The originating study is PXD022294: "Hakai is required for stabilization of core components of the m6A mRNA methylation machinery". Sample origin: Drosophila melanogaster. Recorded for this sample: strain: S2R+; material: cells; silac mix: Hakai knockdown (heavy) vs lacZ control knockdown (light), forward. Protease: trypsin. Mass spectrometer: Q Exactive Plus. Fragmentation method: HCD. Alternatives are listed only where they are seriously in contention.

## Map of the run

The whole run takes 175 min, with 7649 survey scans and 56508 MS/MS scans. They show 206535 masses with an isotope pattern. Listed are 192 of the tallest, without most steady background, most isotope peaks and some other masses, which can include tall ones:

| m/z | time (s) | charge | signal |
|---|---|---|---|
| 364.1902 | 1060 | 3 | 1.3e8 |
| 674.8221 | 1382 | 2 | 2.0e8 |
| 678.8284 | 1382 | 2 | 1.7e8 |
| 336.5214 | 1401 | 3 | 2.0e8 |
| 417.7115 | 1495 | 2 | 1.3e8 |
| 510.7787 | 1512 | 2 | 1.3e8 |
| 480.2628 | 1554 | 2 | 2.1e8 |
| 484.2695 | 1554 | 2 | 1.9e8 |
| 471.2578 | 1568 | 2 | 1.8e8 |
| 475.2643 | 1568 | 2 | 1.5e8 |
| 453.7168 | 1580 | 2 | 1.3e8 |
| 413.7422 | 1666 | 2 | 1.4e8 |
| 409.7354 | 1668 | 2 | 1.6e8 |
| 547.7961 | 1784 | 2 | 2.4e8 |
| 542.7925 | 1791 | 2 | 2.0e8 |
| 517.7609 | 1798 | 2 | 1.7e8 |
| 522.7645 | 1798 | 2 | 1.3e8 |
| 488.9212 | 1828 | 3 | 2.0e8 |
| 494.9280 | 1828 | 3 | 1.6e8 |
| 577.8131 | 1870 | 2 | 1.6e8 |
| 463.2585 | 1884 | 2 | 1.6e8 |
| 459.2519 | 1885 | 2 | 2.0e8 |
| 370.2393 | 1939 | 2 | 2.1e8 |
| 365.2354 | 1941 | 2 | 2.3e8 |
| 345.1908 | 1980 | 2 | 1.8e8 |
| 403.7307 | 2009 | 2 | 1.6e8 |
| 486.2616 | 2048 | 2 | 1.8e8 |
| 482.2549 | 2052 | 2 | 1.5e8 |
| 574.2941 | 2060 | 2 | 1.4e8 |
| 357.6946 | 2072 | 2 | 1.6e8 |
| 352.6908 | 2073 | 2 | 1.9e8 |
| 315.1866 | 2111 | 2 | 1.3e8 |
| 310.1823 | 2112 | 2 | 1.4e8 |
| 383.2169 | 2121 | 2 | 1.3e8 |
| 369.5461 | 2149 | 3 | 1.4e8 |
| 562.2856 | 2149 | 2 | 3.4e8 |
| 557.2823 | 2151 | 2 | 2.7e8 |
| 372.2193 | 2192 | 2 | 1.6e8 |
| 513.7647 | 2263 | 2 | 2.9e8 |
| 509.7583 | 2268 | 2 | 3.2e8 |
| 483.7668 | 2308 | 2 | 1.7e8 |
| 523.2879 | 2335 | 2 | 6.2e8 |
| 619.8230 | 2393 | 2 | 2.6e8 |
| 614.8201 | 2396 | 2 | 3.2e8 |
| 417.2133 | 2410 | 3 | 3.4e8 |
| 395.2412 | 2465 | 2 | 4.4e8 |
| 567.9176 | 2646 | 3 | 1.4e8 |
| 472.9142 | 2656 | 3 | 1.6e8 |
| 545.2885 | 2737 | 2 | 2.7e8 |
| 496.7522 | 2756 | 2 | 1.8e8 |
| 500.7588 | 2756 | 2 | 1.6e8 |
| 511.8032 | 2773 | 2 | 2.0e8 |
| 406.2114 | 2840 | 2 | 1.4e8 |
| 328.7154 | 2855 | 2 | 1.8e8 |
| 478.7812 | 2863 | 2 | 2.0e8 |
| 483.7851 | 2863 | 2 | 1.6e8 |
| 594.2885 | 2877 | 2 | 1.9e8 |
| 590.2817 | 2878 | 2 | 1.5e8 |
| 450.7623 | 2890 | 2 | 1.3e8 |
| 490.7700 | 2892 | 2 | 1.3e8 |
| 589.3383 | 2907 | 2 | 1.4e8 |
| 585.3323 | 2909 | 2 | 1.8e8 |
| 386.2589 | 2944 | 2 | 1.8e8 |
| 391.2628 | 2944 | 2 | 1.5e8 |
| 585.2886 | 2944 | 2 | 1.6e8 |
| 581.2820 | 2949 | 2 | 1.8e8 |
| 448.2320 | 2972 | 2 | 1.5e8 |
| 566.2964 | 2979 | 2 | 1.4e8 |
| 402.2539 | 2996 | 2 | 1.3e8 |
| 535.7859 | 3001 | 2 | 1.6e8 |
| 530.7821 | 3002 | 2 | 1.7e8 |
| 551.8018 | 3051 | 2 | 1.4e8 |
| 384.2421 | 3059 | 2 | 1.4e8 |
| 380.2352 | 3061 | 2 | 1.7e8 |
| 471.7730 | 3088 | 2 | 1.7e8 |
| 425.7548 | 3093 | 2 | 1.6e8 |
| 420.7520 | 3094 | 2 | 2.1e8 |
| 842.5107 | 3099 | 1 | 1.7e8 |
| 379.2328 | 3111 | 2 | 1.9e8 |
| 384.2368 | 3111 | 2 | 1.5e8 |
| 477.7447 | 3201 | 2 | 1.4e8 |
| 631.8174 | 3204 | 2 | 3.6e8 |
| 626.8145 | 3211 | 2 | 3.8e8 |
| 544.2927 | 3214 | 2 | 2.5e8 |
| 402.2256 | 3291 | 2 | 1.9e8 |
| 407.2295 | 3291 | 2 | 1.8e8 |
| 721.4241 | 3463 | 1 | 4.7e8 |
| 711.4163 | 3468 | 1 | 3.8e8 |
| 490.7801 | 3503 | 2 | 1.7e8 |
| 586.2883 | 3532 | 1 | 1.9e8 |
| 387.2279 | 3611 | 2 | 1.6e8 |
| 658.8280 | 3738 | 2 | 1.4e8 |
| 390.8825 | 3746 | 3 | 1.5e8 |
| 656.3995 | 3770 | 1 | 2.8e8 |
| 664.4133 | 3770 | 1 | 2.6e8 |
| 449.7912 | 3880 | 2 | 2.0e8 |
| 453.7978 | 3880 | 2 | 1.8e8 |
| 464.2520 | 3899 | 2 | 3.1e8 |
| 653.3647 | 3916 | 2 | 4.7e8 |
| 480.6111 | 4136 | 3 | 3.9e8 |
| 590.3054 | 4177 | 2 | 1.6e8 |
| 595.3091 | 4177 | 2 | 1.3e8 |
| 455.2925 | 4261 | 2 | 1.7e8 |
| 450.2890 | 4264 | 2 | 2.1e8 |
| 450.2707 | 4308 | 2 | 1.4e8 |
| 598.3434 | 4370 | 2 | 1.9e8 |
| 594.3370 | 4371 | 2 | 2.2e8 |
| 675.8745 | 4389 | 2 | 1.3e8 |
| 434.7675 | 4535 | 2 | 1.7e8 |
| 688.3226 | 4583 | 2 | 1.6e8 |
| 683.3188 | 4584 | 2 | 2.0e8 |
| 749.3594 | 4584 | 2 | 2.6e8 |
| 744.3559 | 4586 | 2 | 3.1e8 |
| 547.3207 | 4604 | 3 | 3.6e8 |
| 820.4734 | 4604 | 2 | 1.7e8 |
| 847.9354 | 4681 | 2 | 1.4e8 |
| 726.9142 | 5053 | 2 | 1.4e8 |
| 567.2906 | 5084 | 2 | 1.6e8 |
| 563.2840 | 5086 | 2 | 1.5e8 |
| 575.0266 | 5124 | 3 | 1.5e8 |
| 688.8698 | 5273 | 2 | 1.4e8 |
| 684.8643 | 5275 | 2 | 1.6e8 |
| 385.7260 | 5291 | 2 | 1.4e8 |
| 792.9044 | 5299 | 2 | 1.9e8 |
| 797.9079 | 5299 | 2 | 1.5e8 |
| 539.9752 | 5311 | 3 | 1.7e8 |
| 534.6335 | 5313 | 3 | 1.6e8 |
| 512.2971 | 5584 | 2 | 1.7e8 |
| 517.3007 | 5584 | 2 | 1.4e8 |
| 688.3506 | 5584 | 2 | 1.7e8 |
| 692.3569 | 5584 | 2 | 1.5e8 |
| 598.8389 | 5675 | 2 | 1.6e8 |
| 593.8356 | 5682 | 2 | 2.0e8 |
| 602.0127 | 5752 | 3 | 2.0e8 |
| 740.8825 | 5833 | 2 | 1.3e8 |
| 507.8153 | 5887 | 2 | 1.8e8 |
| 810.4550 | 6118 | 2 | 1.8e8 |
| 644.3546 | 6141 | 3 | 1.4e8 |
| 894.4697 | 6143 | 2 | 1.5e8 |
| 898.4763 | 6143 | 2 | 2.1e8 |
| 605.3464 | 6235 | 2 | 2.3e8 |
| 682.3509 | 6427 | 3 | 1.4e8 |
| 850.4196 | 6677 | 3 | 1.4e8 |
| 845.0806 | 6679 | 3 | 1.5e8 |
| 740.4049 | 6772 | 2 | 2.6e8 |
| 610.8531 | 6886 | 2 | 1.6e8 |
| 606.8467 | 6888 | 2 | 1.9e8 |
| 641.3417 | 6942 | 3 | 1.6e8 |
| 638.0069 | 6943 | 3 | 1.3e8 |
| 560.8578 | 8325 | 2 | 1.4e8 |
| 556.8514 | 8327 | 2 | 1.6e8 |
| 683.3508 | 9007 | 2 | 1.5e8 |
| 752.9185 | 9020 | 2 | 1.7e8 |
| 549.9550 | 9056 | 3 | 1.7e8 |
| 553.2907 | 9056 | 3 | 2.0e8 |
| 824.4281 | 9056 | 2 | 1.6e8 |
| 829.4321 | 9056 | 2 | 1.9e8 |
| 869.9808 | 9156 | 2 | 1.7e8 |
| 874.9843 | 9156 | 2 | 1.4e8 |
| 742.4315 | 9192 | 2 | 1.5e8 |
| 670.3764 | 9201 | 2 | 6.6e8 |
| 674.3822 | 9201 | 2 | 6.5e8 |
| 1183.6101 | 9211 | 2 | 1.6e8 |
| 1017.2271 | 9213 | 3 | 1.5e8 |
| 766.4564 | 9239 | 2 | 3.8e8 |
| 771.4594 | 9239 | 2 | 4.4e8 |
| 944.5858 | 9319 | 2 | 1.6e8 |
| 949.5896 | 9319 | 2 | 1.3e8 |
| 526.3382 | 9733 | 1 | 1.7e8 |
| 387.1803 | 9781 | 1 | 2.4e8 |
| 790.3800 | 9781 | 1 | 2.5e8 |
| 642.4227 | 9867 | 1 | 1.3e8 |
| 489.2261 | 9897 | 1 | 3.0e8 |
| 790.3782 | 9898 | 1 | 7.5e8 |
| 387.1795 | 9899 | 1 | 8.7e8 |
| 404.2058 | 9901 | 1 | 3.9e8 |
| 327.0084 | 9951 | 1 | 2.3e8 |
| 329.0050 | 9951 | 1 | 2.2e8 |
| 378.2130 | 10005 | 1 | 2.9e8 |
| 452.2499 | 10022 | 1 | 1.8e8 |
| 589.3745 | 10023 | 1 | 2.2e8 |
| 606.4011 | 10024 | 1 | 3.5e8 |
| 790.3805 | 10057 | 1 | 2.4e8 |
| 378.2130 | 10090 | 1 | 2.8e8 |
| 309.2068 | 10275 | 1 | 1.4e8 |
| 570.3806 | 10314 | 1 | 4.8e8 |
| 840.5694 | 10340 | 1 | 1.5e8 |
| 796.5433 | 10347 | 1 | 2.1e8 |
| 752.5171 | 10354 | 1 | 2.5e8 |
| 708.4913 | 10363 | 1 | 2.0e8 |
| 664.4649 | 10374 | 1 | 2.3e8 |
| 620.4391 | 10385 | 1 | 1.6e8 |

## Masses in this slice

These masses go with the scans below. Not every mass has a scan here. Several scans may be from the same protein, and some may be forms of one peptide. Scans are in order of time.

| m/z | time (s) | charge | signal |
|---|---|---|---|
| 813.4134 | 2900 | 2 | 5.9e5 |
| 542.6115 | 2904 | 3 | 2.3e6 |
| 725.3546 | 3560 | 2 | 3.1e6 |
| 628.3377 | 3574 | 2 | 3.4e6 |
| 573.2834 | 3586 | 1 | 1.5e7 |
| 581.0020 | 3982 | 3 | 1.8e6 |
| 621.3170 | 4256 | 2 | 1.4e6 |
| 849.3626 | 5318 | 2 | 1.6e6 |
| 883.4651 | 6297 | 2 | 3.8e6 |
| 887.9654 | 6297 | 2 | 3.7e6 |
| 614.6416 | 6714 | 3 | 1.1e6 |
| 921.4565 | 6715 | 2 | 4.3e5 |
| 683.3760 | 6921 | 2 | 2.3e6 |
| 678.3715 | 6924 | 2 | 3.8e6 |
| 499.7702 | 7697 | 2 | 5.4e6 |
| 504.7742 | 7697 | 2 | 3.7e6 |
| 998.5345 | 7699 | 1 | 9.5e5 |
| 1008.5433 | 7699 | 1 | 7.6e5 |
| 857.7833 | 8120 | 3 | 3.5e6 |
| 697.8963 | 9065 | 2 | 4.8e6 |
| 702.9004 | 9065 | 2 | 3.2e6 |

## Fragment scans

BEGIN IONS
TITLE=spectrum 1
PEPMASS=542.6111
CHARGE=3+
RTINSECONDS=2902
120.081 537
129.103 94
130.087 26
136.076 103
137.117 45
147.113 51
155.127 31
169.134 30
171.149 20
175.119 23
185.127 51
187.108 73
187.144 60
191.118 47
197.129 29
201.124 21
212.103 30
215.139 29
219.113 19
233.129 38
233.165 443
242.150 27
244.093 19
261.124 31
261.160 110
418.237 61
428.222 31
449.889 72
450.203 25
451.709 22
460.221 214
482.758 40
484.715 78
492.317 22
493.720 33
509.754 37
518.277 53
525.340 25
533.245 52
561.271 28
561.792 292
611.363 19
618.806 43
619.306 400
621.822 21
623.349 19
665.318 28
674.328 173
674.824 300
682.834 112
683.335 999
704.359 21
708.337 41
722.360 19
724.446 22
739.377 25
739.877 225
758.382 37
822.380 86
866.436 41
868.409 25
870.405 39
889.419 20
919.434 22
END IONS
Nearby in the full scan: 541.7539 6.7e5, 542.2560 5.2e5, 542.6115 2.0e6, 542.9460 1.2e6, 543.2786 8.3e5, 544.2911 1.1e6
Proposed peptide: FLQDSAELNEQR[Label:13C(6)15N(4)]R[Label:13C(6)15N(4)]
Certainty: 99%
Other candidates: nothing close
From: Conserved oligomeric Golgi complex subunit 8 (Cog8, Q9VKH0)
Explained peaks: [(185.13, "y1"), (418.24, "y6(2+)"), (482.76, "y7(2+)"), (518.28, "y8(2+)"), (561.79, "y9(2+)"), (619.31, "y10(2+)"), (683.34, "y11(2+)"), (739.88, "y12(2+)"), (261.16, "b2"), (674.33, "y11-H2O(2+)"), (674.82, "y11-NH3(2+)"), (233.17, "a2"), (242.15, "LQ internal"), (244.09, "QD internal"), (120.08, "F immonium")]

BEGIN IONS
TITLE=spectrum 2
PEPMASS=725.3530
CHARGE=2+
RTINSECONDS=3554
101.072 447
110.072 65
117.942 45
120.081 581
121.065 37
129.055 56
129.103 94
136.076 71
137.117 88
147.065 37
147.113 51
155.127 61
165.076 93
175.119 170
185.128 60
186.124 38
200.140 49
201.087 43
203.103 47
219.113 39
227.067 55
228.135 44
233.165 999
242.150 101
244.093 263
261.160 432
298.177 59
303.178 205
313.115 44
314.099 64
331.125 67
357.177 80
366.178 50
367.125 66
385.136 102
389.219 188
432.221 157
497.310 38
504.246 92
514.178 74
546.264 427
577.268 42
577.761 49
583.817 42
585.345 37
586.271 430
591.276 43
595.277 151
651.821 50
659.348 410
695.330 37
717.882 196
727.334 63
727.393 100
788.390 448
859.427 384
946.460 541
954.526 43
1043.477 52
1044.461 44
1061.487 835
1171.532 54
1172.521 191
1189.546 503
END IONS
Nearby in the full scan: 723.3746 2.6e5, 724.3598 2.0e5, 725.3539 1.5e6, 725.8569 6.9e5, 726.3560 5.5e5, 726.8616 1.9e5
Against scan 1, the neutral mass is about 176.12 Da lighter. Recurring here: scan 1's b2. Shifted by that mass, divided by the ion's charge: scan 1's y11(2+) to 595.28 (y10(2+) here), y12(2+) to 651.82 (y11(2+) here).
Proposed peptide: FLQDSAELNEQR
Certainty: 99%
Other candidates: nothing close
From: Conserved oligomeric Golgi complex subunit 8 (Cog8, Q9VKH0)
Explained peaks: [(175.12, "y1"), (303.18, "y2"), (432.22, "y3"), (546.26, "y4"), (659.35, "y5"), (788.39, "y6"), (859.43, "y7"), (946.46, "y8"), (1061.49, "y9"), (1189.55, "y10"), (595.28, "y10(2+)"), (651.82, "y11(2+)"), (261.16, "b2"), (389.22, "b3"), (504.25, "b4"), (591.28, "b5"), (1043.48, "y9-H2O"), (1044.46, "y9-NH3"), (1171.53, "y10-H2O"), (1172.52, "y10-NH3"), (586.27, "y10-H2O(2+)"), (233.17, "a2"), (200.14, "LN-CO internal"), (201.09, "AE internal"), (228.14, "LN internal"), (242.15, "LQ internal"), (244.09, "QD internal"), (313.12, "QDS-H2O internal"), (331.13, "QDS internal"), (357.18, "LQD internal"), (101.07, "Q immonium"), (120.08, "F immonium")]

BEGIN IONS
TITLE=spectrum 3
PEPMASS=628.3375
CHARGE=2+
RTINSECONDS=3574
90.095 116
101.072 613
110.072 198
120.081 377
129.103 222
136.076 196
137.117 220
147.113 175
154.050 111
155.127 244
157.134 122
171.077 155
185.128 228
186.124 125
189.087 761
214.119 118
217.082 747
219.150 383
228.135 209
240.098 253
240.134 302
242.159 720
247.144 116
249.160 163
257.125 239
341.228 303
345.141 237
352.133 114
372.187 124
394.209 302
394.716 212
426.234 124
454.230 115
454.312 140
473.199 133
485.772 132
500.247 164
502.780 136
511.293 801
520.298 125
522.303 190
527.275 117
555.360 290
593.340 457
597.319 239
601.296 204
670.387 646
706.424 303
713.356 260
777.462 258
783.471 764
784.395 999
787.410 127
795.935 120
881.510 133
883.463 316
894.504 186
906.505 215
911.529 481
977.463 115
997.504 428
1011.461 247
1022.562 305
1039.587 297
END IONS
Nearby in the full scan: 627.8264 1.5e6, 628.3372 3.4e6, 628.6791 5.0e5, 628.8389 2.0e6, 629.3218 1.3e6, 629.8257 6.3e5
Proposed peptide: SEQQLDTLVSK[Label:13C(6)15N(2)]
Certainty: 99%
Other candidates: nothing close
From: Conserved oligomeric Golgi complex subunit 8 (Cog8, Q9VKH0)
Explained peaks: [(155.13, "y1"), (242.16, "y2"), (341.23, "y3"), (454.31, "y4"), (555.36, "y5"), (670.39, "y6"), (783.47, "y7"), (911.53, "y8"), (1039.59, "y9"), (520.30, "y9(2+)"), (217.08, "b2"), (345.14, "b3"), (473.20, "b4"), (137.12, "y1-H2O"), (894.50, "y8-NH3"), (1022.56, "y9-NH3"), (511.29, "y9-H2O(2+)"), (189.09, "a2"), (101.07, "Q immonium")]

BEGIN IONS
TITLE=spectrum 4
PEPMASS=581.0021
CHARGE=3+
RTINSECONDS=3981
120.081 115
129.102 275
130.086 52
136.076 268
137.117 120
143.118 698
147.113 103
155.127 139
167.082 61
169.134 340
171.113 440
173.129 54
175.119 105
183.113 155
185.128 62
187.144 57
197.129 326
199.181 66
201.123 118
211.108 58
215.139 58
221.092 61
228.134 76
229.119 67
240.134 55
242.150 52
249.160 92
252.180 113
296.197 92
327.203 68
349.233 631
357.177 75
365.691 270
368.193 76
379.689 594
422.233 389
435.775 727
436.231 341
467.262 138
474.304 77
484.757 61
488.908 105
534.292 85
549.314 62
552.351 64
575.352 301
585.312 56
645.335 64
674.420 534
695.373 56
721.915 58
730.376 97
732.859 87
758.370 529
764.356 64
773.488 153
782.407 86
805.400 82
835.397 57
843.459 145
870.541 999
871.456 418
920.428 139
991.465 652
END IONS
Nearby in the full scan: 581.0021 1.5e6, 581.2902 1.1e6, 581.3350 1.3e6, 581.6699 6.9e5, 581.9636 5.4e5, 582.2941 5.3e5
Proposed peptide: LGQHQGHIPVVTSIVR
Certainty: 99%
Other candidates: nothing close
From: Conserved oligomeric Golgi complex subunit 8 (Cog8, Q9VKH0)
Explained peaks: [(175.12, "y1"), (474.30, "y4"), (575.35, "y5"), (674.42, "y6"), (773.49, "y7"), (870.54, "y8"), (435.78, "y8(2+)"), (721.92, "y13(2+)"), (171.11, "b2"), (436.23, "b4"), (758.37, "b7"), (379.69, "b7(2+)"), (871.46, "b8"), (484.76, "b9(2+)"), (534.29, "b10(2+)"), (143.12, "a2"), (730.38, "a7"), (843.46, "a8"), (169.13, "PV-CO internal"), (173.13, "VT-CO internal"), (183.11, "VT-H2O internal"), (197.13, "PV internal"), (201.12, "VT internal"), (296.20, "PVV internal")]

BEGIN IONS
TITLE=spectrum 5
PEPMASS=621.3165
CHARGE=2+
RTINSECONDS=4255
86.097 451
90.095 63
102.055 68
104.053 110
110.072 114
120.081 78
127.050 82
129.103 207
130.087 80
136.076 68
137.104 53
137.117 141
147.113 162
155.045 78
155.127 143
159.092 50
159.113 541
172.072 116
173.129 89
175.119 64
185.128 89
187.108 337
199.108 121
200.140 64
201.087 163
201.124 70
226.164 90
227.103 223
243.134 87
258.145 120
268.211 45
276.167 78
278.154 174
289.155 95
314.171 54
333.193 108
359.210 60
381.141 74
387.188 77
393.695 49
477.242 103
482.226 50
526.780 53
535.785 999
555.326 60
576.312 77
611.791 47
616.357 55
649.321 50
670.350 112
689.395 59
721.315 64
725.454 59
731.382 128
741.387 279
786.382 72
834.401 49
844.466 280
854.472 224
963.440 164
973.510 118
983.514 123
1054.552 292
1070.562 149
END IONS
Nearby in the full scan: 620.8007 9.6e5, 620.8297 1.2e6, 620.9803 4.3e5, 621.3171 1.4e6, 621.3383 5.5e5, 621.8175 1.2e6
Proposed peptide: GNPELDNYLAK[Label:13C(6)15N(2)]
Certainty: 99%
Other candidates: nothing close
From: Conserved oligomeric Golgi complex subunit 8 (Cog8, Q9VKH0)
Explained peaks: [(155.13, "y1"), (226.16, "y2"), (616.36, "y5"), (731.38, "y6"), (844.47, "y7"), (973.51, "y8"), (1070.56, "y9"), (535.79, "y9(2+)"), (172.07, "b2"), (137.12, "y1-H2O"), (526.78, "y9-H2O(2+)"), (155.05, "b2-NH3"), (381.14, "b4-NH3"), (86.10, "L/I immonium"), (102.06, "E immonium"), (136.08, "Y immonium")]

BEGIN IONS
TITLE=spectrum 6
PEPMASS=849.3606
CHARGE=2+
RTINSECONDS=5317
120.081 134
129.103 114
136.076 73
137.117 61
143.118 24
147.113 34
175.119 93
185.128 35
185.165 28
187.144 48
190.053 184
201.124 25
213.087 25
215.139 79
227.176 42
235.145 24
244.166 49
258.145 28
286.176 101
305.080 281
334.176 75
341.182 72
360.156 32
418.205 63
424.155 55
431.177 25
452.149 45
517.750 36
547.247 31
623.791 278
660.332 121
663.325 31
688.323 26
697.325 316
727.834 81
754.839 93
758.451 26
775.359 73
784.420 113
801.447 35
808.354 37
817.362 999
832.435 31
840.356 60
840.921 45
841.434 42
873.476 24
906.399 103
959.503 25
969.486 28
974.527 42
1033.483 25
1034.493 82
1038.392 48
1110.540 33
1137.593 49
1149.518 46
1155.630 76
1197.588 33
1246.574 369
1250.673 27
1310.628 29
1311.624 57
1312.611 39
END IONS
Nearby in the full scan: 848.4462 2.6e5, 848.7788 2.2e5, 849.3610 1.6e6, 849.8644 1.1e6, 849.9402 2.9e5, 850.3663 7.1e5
Proposed peptide: [Acetyl]-M[Oxidation]DFPDKMDLENER
Certainty: 99%
Other candidates: nothing close
From: Conserved oligomeric Golgi complex subunit 8 (Cog8, Q9VKH0)
Explained peaks: [(175.12, "y1"), (418.21, "y3"), (547.25, "y4"), (660.33, "y5"), (775.36, "y6"), (906.40, "y7"), (1034.49, "y8"), (517.75, "y8(2+)"), (1149.52, "y9"), (1246.57, "y10"), (623.79, "y10(2+)"), (697.33, "y11(2+)"), (754.84, "y12(2+)"), (190.05, "b1"), (305.08, "b2"), (452.15, "b3"), (1038.39, "b8"), (688.32, "y11-H2O(2+)"), (424.16, "a3"), (817.36, "precursor-CH4SO(2+)"), (840.36, "precursor-H2O(2+)"), (213.09, "PD internal"), (341.18, "PDK internal"), (360.16, "DFP internal"), (120.08, "F immonium")]

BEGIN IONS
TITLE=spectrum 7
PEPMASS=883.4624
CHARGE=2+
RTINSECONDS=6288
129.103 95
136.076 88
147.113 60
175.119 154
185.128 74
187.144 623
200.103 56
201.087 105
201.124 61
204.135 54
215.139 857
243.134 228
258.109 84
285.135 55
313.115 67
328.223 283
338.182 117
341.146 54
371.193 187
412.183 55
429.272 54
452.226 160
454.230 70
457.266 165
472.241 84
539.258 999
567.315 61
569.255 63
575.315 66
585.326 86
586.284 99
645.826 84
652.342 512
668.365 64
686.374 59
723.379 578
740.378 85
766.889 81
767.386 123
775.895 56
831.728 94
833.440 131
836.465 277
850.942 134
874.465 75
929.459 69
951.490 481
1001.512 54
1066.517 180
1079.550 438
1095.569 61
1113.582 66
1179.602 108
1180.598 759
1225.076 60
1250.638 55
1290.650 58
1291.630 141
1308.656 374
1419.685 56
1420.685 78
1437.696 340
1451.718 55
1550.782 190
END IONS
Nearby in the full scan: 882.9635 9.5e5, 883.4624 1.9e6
Proposed peptide: TILEQTQDLAISNYR via the M+1 peak
Certainty: 99%
Other candidates: nothing close
From: Conserved oligomeric Golgi complex subunit 8 (Cog8, Q9VKH0)
Explained peaks: [(175.12, "y1"), (338.18, "y2"), (452.23, "y3"), (539.26, "y4"), (652.34, "y5"), (723.38, "y6"), (836.47, "y7"), (951.49, "y8"), (1079.55, "y9"), (1180.60, "y10"), (1308.66, "y11"), (1437.70, "y12"), (1550.78, "y13"), (775.90, "y13(2+)"), (215.14, "b2"), (328.22, "b3"), (457.27, "b4"), (585.33, "b5"), (686.37, "b6"), (929.46, "b8"), (1113.58, "b10"), (1290.65, "y11-H2O"), (1291.63, "y11-NH3"), (645.83, "y11-H2O(2+)"), (1419.69, "y12-H2O"), (1420.69, "y12-NH3"), (766.89, "y13-H2O(2+)"), (767.39, "y13-NH3(2+)"), (567.32, "b5-H2O"), (668.37, "b6-H2O"), (1095.57, "b10-H2O"), (187.14, "a2"), (429.27, "a4"), (185.13, "LA internal"), (201.12, "IS internal"), (243.13, "LE internal"), (258.11, "EQ internal"), (371.19, "LEQ internal"), (472.24, "LEQT internal"), (136.08, "Y immonium")]

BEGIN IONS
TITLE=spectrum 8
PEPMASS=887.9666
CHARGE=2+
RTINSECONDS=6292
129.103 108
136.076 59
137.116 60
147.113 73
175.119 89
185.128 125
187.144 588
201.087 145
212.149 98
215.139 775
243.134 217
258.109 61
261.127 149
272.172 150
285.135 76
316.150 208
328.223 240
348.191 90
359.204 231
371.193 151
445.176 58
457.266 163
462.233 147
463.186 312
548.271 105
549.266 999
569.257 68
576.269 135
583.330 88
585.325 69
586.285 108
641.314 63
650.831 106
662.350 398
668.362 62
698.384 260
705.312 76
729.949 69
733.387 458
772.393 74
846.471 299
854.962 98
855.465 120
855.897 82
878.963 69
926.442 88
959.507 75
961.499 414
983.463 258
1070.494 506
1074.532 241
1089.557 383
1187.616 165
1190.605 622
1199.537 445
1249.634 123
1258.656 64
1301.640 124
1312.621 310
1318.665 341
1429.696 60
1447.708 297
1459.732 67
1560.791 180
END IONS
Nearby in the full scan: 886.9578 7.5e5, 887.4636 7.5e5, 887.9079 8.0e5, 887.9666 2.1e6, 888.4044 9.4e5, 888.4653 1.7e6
Proposed peptide: TILEQTQDLAISNYR[Label:13C(6)15N(4)]
Certainty: 99%
Other candidates: nothing close
From: Conserved oligomeric Golgi complex subunit 8 (Cog8, Q9VKH0)
Explained peaks: [(185.13, "y1"), (348.19, "y2"), (462.23, "y3"), (549.27, "y4"), (662.35, "y5"), (733.39, "y6"), (846.47, "y7"), (961.50, "y8"), (1089.56, "y9"), (1190.61, "y10"), (1318.67, "y11"), (1447.71, "y12"), (1560.79, "y13"), (215.14, "b2"), (328.22, "b3"), (457.27, "b4"), (585.33, "b5"), (1301.64, "y11-NH3"), (650.83, "y11-H2O(2+)"), (1429.70, "y12-H2O"), (772.39, "y13-NH3(2+)"), (668.36, "b6-H2O"), (187.14, "a2"), (878.96, "precursor-H2O(2+)"), (243.13, "LE internal"), (258.11, "EQ internal"), (371.19, "LEQ internal"), (136.08, "Y immonium")]

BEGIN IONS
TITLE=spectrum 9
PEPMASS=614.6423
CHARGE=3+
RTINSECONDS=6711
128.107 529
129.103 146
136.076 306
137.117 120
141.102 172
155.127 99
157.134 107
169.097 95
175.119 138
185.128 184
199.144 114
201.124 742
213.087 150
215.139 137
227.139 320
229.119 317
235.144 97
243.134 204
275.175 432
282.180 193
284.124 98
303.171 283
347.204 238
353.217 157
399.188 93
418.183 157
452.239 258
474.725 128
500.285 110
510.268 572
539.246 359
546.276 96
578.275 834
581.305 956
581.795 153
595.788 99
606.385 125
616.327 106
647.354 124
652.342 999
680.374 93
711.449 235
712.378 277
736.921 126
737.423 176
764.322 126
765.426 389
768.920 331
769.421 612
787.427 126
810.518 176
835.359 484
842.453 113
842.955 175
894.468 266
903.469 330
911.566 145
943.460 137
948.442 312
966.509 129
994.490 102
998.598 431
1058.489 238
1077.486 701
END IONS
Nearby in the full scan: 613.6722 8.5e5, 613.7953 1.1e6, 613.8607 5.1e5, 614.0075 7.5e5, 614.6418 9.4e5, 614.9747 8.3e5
Proposed peptide: EGRYEEALELAAYATR
Certainty: 99%
Other candidates: nothing close
From: Conserved oligomeric Golgi complex subunit 8 (Cog8, Q9VKH0)
Explained peaks: [(175.12, "y1"), (347.20, "y3"), (510.27, "y4"), (581.31, "y5"), (652.34, "y6"), (765.43, "y7"), (894.47, "y8"), (764.32, "b6"), (835.36, "b7"), (418.18, "b7(2+)"), (948.44, "b8"), (474.73, "b8(2+)"), (1077.49, "b9"), (539.25, "b9(2+)"), (595.79, "b10(2+)"), (136.08, "Y immonium")]

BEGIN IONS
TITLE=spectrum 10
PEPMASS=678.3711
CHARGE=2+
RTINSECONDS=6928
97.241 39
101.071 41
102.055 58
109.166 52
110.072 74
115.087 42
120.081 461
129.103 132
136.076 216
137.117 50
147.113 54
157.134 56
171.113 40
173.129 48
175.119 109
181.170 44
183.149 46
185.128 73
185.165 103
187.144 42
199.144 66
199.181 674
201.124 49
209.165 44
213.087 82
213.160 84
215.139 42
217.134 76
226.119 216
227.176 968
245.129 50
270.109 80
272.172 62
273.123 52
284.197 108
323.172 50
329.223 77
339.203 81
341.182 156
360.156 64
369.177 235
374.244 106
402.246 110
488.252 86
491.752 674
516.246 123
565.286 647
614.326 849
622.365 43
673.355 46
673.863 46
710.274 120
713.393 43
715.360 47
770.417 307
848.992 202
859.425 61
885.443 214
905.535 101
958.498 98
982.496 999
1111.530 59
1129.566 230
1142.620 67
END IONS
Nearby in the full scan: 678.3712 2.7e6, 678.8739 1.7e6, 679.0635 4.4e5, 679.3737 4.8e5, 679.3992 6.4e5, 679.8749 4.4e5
Proposed peptide: LIFPDGVPDNLR
Certainty: 99%
Other candidates: nothing close
From: Conserved oligomeric Golgi complex subunit 8 (Cog8, Q9VKH0)
Explained peaks: [(175.12, "y1"), (402.25, "y3"), (614.33, "y5"), (713.39, "y6"), (770.42, "y7"), (885.44, "y8"), (982.50, "y9"), (491.75, "y9(2+)"), (1129.57, "y10"), (565.29, "y10(2+)"), (227.18, "b2"), (374.24, "b3"), (209.17, "b2-H2O"), (199.18, "a2"), (213.09, "PD internal"), (217.13, "FP-CO internal"), (245.13, "FP internal"), (270.11, "PDG internal"), (360.16, "FPD internal"), (369.18, "PDGV internal"), (120.08, "F immonium")]

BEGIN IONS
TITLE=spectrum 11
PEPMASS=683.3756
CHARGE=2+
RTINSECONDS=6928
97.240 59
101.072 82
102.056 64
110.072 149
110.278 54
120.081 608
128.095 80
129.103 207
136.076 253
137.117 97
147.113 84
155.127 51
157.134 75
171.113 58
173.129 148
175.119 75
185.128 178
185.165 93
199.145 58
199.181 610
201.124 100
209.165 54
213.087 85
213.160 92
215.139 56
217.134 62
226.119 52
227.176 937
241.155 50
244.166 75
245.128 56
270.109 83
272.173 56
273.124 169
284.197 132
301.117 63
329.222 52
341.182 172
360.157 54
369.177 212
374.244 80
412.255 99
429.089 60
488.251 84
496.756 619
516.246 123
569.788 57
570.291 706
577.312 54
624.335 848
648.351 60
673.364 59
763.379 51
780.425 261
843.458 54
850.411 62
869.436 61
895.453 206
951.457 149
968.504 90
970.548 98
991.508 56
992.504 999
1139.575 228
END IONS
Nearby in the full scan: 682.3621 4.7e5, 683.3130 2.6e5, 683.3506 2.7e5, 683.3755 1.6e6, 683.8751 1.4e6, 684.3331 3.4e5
Against scan 10, the neutral mass is about 10.01 Da heavier. Recurring here: scan 10's b2 and b3. Moved by the same mass: scan 10's y1 to 185.13, y3 to 412.26, y5 to 624.34, y7 to 780.43, y8 to 895.45.
Proposed peptide: LIFPDGVPDNLR[Label:13C(6)15N(4)]
Certainty: 99%
Other candidates: nothing close
From: Conserved oligomeric Golgi complex subunit 8 (Cog8, Q9VKH0)
Explained peaks: [(185.13, "y1"), (412.26, "y3"), (624.34, "y5"), (780.43, "y7"), (895.45, "y8"), (992.50, "y9"), (496.76, "y9(2+)"), (1139.58, "y10"), (570.29, "y10(2+)"), (227.18, "b2"), (374.24, "b3"), (209.17, "b2-H2O"), (199.18, "a2"), (213.09, "PD internal"), (217.13, "FP-CO internal"), (245.13, "FP internal"), (270.11, "PDG internal"), (360.16, "FPD internal"), (369.18, "PDGV internal"), (120.08, "F immonium")]

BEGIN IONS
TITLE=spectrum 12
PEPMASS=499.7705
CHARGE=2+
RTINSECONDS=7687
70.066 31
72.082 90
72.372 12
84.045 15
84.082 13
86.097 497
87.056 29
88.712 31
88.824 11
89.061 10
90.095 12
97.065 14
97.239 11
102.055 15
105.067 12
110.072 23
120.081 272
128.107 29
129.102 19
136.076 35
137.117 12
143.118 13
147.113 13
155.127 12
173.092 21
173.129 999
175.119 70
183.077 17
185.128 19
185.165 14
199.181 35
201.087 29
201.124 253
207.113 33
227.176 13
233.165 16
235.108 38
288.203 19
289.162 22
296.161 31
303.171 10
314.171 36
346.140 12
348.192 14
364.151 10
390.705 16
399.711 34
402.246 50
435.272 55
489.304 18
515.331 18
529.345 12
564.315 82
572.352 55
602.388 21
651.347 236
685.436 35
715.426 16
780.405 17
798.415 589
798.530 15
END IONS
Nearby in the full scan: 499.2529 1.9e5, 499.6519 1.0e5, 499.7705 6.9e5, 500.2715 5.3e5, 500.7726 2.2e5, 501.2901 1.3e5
Proposed peptide: SIFSEFLR
Certainty: 99%
Other candidates: nothing close
From: Conserved oligomeric Golgi complex subunit 8 (Cog8, Q9VKH0)
Explained peaks: [(175.12, "y1"), (288.20, "y2"), (435.27, "y3"), (564.32, "y4"), (651.35, "y5"), (798.42, "y6"), (399.71, "y6(2+)"), (201.12, "b2"), (348.19, "b3"), (780.41, "y6-H2O"), (390.71, "y6-H2O(2+)"), (173.13, "a2"), (207.11, "FS-CO internal"), (235.11, "FS internal"), (346.14, "FSE-H2O internal"), (364.15, "FSE internal"), (84.05, "E-H2O immonium"), (86.10, "L/I immonium"), (102.06, "E immonium"), (120.08, "F immonium")]

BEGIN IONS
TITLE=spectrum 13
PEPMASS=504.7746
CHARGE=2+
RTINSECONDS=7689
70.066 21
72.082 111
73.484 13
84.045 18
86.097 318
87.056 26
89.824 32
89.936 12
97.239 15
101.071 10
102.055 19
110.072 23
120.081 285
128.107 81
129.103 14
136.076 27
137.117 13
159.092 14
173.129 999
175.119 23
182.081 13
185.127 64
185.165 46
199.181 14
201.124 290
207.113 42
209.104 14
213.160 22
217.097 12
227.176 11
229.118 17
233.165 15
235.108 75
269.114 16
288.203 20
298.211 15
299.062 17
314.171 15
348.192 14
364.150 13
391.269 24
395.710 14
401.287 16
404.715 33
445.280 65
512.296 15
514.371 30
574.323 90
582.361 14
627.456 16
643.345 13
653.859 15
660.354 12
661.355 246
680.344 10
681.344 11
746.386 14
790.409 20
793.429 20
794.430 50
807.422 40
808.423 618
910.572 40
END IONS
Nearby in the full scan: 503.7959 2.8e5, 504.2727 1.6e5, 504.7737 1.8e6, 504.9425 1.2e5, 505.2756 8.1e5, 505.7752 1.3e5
Compared with scan 12, the neutral mass is about 10.01 Da heavier. Shared peaks include that scan's b2 and b3. Moved by the same mass: that scan's y1 to 185.13, y2 to 298.21, y3 to 445.28, y4 to 574.32, y5 to 661.36.
Proposed peptide: SIFSEFLR[Label:13C(6)15N(4)]
Certainty: 99%
Other candidates: nothing close
From: Conserved oligomeric Golgi complex subunit 8 (Cog8, Q9VKH0)
Explained peaks: [(185.13, "y1"), (298.21, "y2"), (445.28, "y3"), (574.32, "y4"), (661.36, "y5"), (808.42, "y6"), (404.72, "y6(2+)"), (201.12, "b2"), (348.19, "b3"), (643.35, "y5-H2O"), (790.41, "y6-H2O"), (395.71, "y6-H2O(2+)"), (173.13, "a2"), (207.11, "FS-CO internal"), (217.10, "FS-H2O internal"), (235.11, "FS internal"), (364.15, "FSE internal"), (84.05, "E-H2O immonium"), (86.10, "L/I immonium"), (102.06, "E immonium"), (120.08, "F immonium")]

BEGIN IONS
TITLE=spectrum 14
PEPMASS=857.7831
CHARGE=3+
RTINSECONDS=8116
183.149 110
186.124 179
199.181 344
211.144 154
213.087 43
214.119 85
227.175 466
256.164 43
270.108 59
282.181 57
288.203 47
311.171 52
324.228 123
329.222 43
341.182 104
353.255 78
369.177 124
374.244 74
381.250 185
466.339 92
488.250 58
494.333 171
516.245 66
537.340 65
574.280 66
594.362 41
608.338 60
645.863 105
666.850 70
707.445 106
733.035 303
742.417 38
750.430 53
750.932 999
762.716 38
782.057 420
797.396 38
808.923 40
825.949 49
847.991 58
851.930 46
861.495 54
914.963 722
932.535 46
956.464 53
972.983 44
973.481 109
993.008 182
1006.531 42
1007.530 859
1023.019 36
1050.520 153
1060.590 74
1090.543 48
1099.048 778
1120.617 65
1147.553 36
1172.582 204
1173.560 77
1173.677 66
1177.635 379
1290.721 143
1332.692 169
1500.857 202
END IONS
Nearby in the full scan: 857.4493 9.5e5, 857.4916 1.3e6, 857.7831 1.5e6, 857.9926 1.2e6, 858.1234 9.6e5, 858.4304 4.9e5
Proposed peptide: LIFPDGVPDNLRGNPELDNYLAK via the M+1 peak
Certainty: 90%
Other candidates: nothing close
From: Conserved oligomeric Golgi complex subunit 8 (Cog8, Q9VKH0)
Explained peaks: [(608.34, "y5"), (808.92, "y14(2+)"), (914.96, "y16(2+)"), (993.01, "y18(2+)"), (1050.52, "y19(2+)"), (1099.05, "y20(2+)"), (733.04, "y20(3+)"), (1172.58, "y21(2+)"), (782.06, "y21(3+)"), (227.18, "b2"), (374.24, "b3"), (742.42, "b7"), (1090.54, "y20-NH3(2+)"), (973.48, "b18-NH3(2+)"), (199.18, "a2"), (270.11, "PDG internal"), (369.18, "PDGV internal")]

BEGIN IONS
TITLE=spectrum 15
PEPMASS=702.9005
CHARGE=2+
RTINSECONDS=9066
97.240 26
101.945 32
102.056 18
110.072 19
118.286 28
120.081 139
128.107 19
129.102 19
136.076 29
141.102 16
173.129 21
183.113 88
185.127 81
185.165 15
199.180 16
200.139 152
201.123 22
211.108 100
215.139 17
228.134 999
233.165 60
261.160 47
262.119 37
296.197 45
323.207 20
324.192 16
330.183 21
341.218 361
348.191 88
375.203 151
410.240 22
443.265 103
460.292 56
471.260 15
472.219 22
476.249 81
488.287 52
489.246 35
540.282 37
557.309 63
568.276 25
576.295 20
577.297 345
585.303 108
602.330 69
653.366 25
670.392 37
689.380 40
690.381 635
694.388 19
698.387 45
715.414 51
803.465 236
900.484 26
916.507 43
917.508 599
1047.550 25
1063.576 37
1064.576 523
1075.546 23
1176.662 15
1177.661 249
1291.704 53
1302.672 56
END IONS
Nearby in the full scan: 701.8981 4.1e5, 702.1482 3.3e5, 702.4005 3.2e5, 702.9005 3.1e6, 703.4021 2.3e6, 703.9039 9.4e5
Proposed peptide: INLFNIITQYR[Label:13C(6)15N(4)]
Certainty: 99%
Other candidates: nothing close
From: Conserved oligomeric Golgi complex subunit 8 (Cog8, Q9VKH0)
Explained peaks: [(185.13, "y1"), (348.19, "y2"), (476.25, "y3"), (577.30, "y4"), (690.38, "y5"), (803.47, "y6"), (917.51, "y7"), (1064.58, "y8"), (1177.66, "y9"), (1291.70, "y10"), (228.13, "b2"), (341.22, "b3"), (488.29, "b4"), (602.33, "b5"), (715.41, "b6"), (900.48, "y7-NH3"), (1047.55, "y8-NH3"), (211.11, "b2-NH3"), (323.21, "b3-H2O"), (324.19, "b3-NH3"), (471.26, "b4-NH3"), (585.30, "b5-NH3"), (698.39, "b6-NH3"), (200.14, "a2"), (460.29, "a4"), (694.39, "precursor-NH3(2+)"), (215.14, "IT internal"), (233.17, "LF-CO internal"), (261.16, "LF internal"), (262.12, "FN internal"), (375.20, "NLF internal"), (489.25, "NLFN internal"), (120.08, "F immonium"), (136.08, "Y immonium")]

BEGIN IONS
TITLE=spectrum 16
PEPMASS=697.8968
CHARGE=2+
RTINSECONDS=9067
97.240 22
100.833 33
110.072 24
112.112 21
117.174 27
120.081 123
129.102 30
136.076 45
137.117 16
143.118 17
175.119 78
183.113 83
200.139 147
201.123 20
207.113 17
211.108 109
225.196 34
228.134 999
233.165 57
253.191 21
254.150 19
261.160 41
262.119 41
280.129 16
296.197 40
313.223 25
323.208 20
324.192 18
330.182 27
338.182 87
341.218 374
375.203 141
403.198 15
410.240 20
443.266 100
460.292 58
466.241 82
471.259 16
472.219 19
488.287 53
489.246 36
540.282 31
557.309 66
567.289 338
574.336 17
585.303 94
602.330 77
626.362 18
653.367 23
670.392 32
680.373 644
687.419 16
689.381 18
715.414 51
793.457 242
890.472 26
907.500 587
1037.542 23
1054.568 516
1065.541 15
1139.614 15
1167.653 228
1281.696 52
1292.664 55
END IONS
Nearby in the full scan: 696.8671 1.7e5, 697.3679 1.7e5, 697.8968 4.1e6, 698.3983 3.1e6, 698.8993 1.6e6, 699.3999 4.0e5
Against scan 15, the neutral mass is about 10.01 Da lighter. Shared peaks include scan 15's b2, b3, b4, b5 and b6. Moved by the same mass: that scan's y1 to 175.12, y2 to 338.18, y3 to 466.24, y4 to 567.29, y5 to 680.37.
Proposed peptide: INLFNIITQYR
Certainty: 99%
Other candidates: nothing close
From: Conserved oligomeric Golgi complex subunit 8 (Cog8, Q9VKH0)
Explained peaks: [(175.12, "y1"), (338.18, "y2"), (466.24, "y3"), (567.29, "y4"), (680.37, "y5"), (793.46, "y6"), (907.50, "y7"), (1054.57, "y8"), (1167.65, "y9"), (1281.70, "y10"), (228.13, "b2"), (341.22, "b3"), (488.29, "b4"), (602.33, "b5"), (715.41, "b6"), (890.47, "y7-NH3"), (1037.54, "y8-NH3"), (211.11, "b2-NH3"), (323.21, "b3-H2O"), (324.19, "b3-NH3"), (471.26, "b4-NH3"), (585.30, "b5-NH3"), (200.14, "a2"), (313.22, "a3"), (460.29, "a4"), (574.34, "a5"), (687.42, "a6"), (689.38, "precursor-NH3(2+)"), (233.17, "LF-CO internal"), (261.16, "LF internal"), (262.12, "FN internal"), (375.20, "NLF internal"), (489.25, "NLFN internal"), (120.08, "F immonium"), (136.08, "Y immonium")]

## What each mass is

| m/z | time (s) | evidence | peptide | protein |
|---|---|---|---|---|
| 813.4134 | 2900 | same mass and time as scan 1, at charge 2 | FLQDSAELNEQR[Label:13C(6)15N(4)]R[Label:13C(6)15N(4)] | Cog8 |
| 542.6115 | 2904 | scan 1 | FLQDSAELNEQR[Label:13C(6)15N(4)]R[Label:13C(6)15N(4)] | Cog8 |
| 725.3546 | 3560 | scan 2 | FLQDSAELNEQR | Cog8 |
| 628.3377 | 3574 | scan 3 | SEQQLDTLVSK[Label:13C(6)15N(2)] | Cog8 |
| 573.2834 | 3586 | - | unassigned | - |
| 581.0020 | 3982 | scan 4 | LGQHQGHIPVVTSIVR | Cog8 |
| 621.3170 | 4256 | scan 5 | GNPELDNYLAK[Label:13C(6)15N(2)] | Cog8 |
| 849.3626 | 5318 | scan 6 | [Acetyl]-M[Oxidation]DFPDKMDLENER | Cog8 |
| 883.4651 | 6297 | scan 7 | TILEQTQDLAISNYR via the M+1 peak | Cog8 |
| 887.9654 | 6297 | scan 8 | TILEQTQDLAISNYR[Label:13C(6)15N(4)] | Cog8 |
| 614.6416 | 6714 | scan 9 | EGRYEEALELAAYATR | Cog8 |
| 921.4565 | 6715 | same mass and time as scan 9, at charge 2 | EGRYEEALELAAYATR | Cog8 |
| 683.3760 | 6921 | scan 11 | LIFPDGVPDNLR[Label:13C(6)15N(4)] | Cog8 |
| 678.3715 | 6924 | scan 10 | LIFPDGVPDNLR | Cog8 |
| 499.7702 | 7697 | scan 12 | SIFSEFLR | Cog8 |
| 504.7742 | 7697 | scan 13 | SIFSEFLR[Label:13C(6)15N(4)] | Cog8 |
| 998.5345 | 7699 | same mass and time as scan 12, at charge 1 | SIFSEFLR | Cog8 |
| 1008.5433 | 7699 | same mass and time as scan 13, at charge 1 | SIFSEFLR[Label:13C(6)15N(4)] | Cog8 |
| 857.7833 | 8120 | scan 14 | LIFPDGVPDNLRGNPELDNYLAK via the M+1 peak | Cog8 |
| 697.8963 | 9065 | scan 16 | INLFNIITQYR | Cog8 |
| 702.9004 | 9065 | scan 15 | INLFNIITQYR[Label:13C(6)15N(4)] | Cog8 |

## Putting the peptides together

- Scans 1, 2, 3, 4, 5, 6, 7, 8, 9, 10, 11, 12, 13, 14, 15 and 16: 12 peptides of Conserved oligomeric Golgi complex subunit 8 (Cog8, Q9VKH0). These scans cover residues 1-13, 17-39, 61-75, 86-104, 115-127, 155-186 and 267-277 of its 570 residues.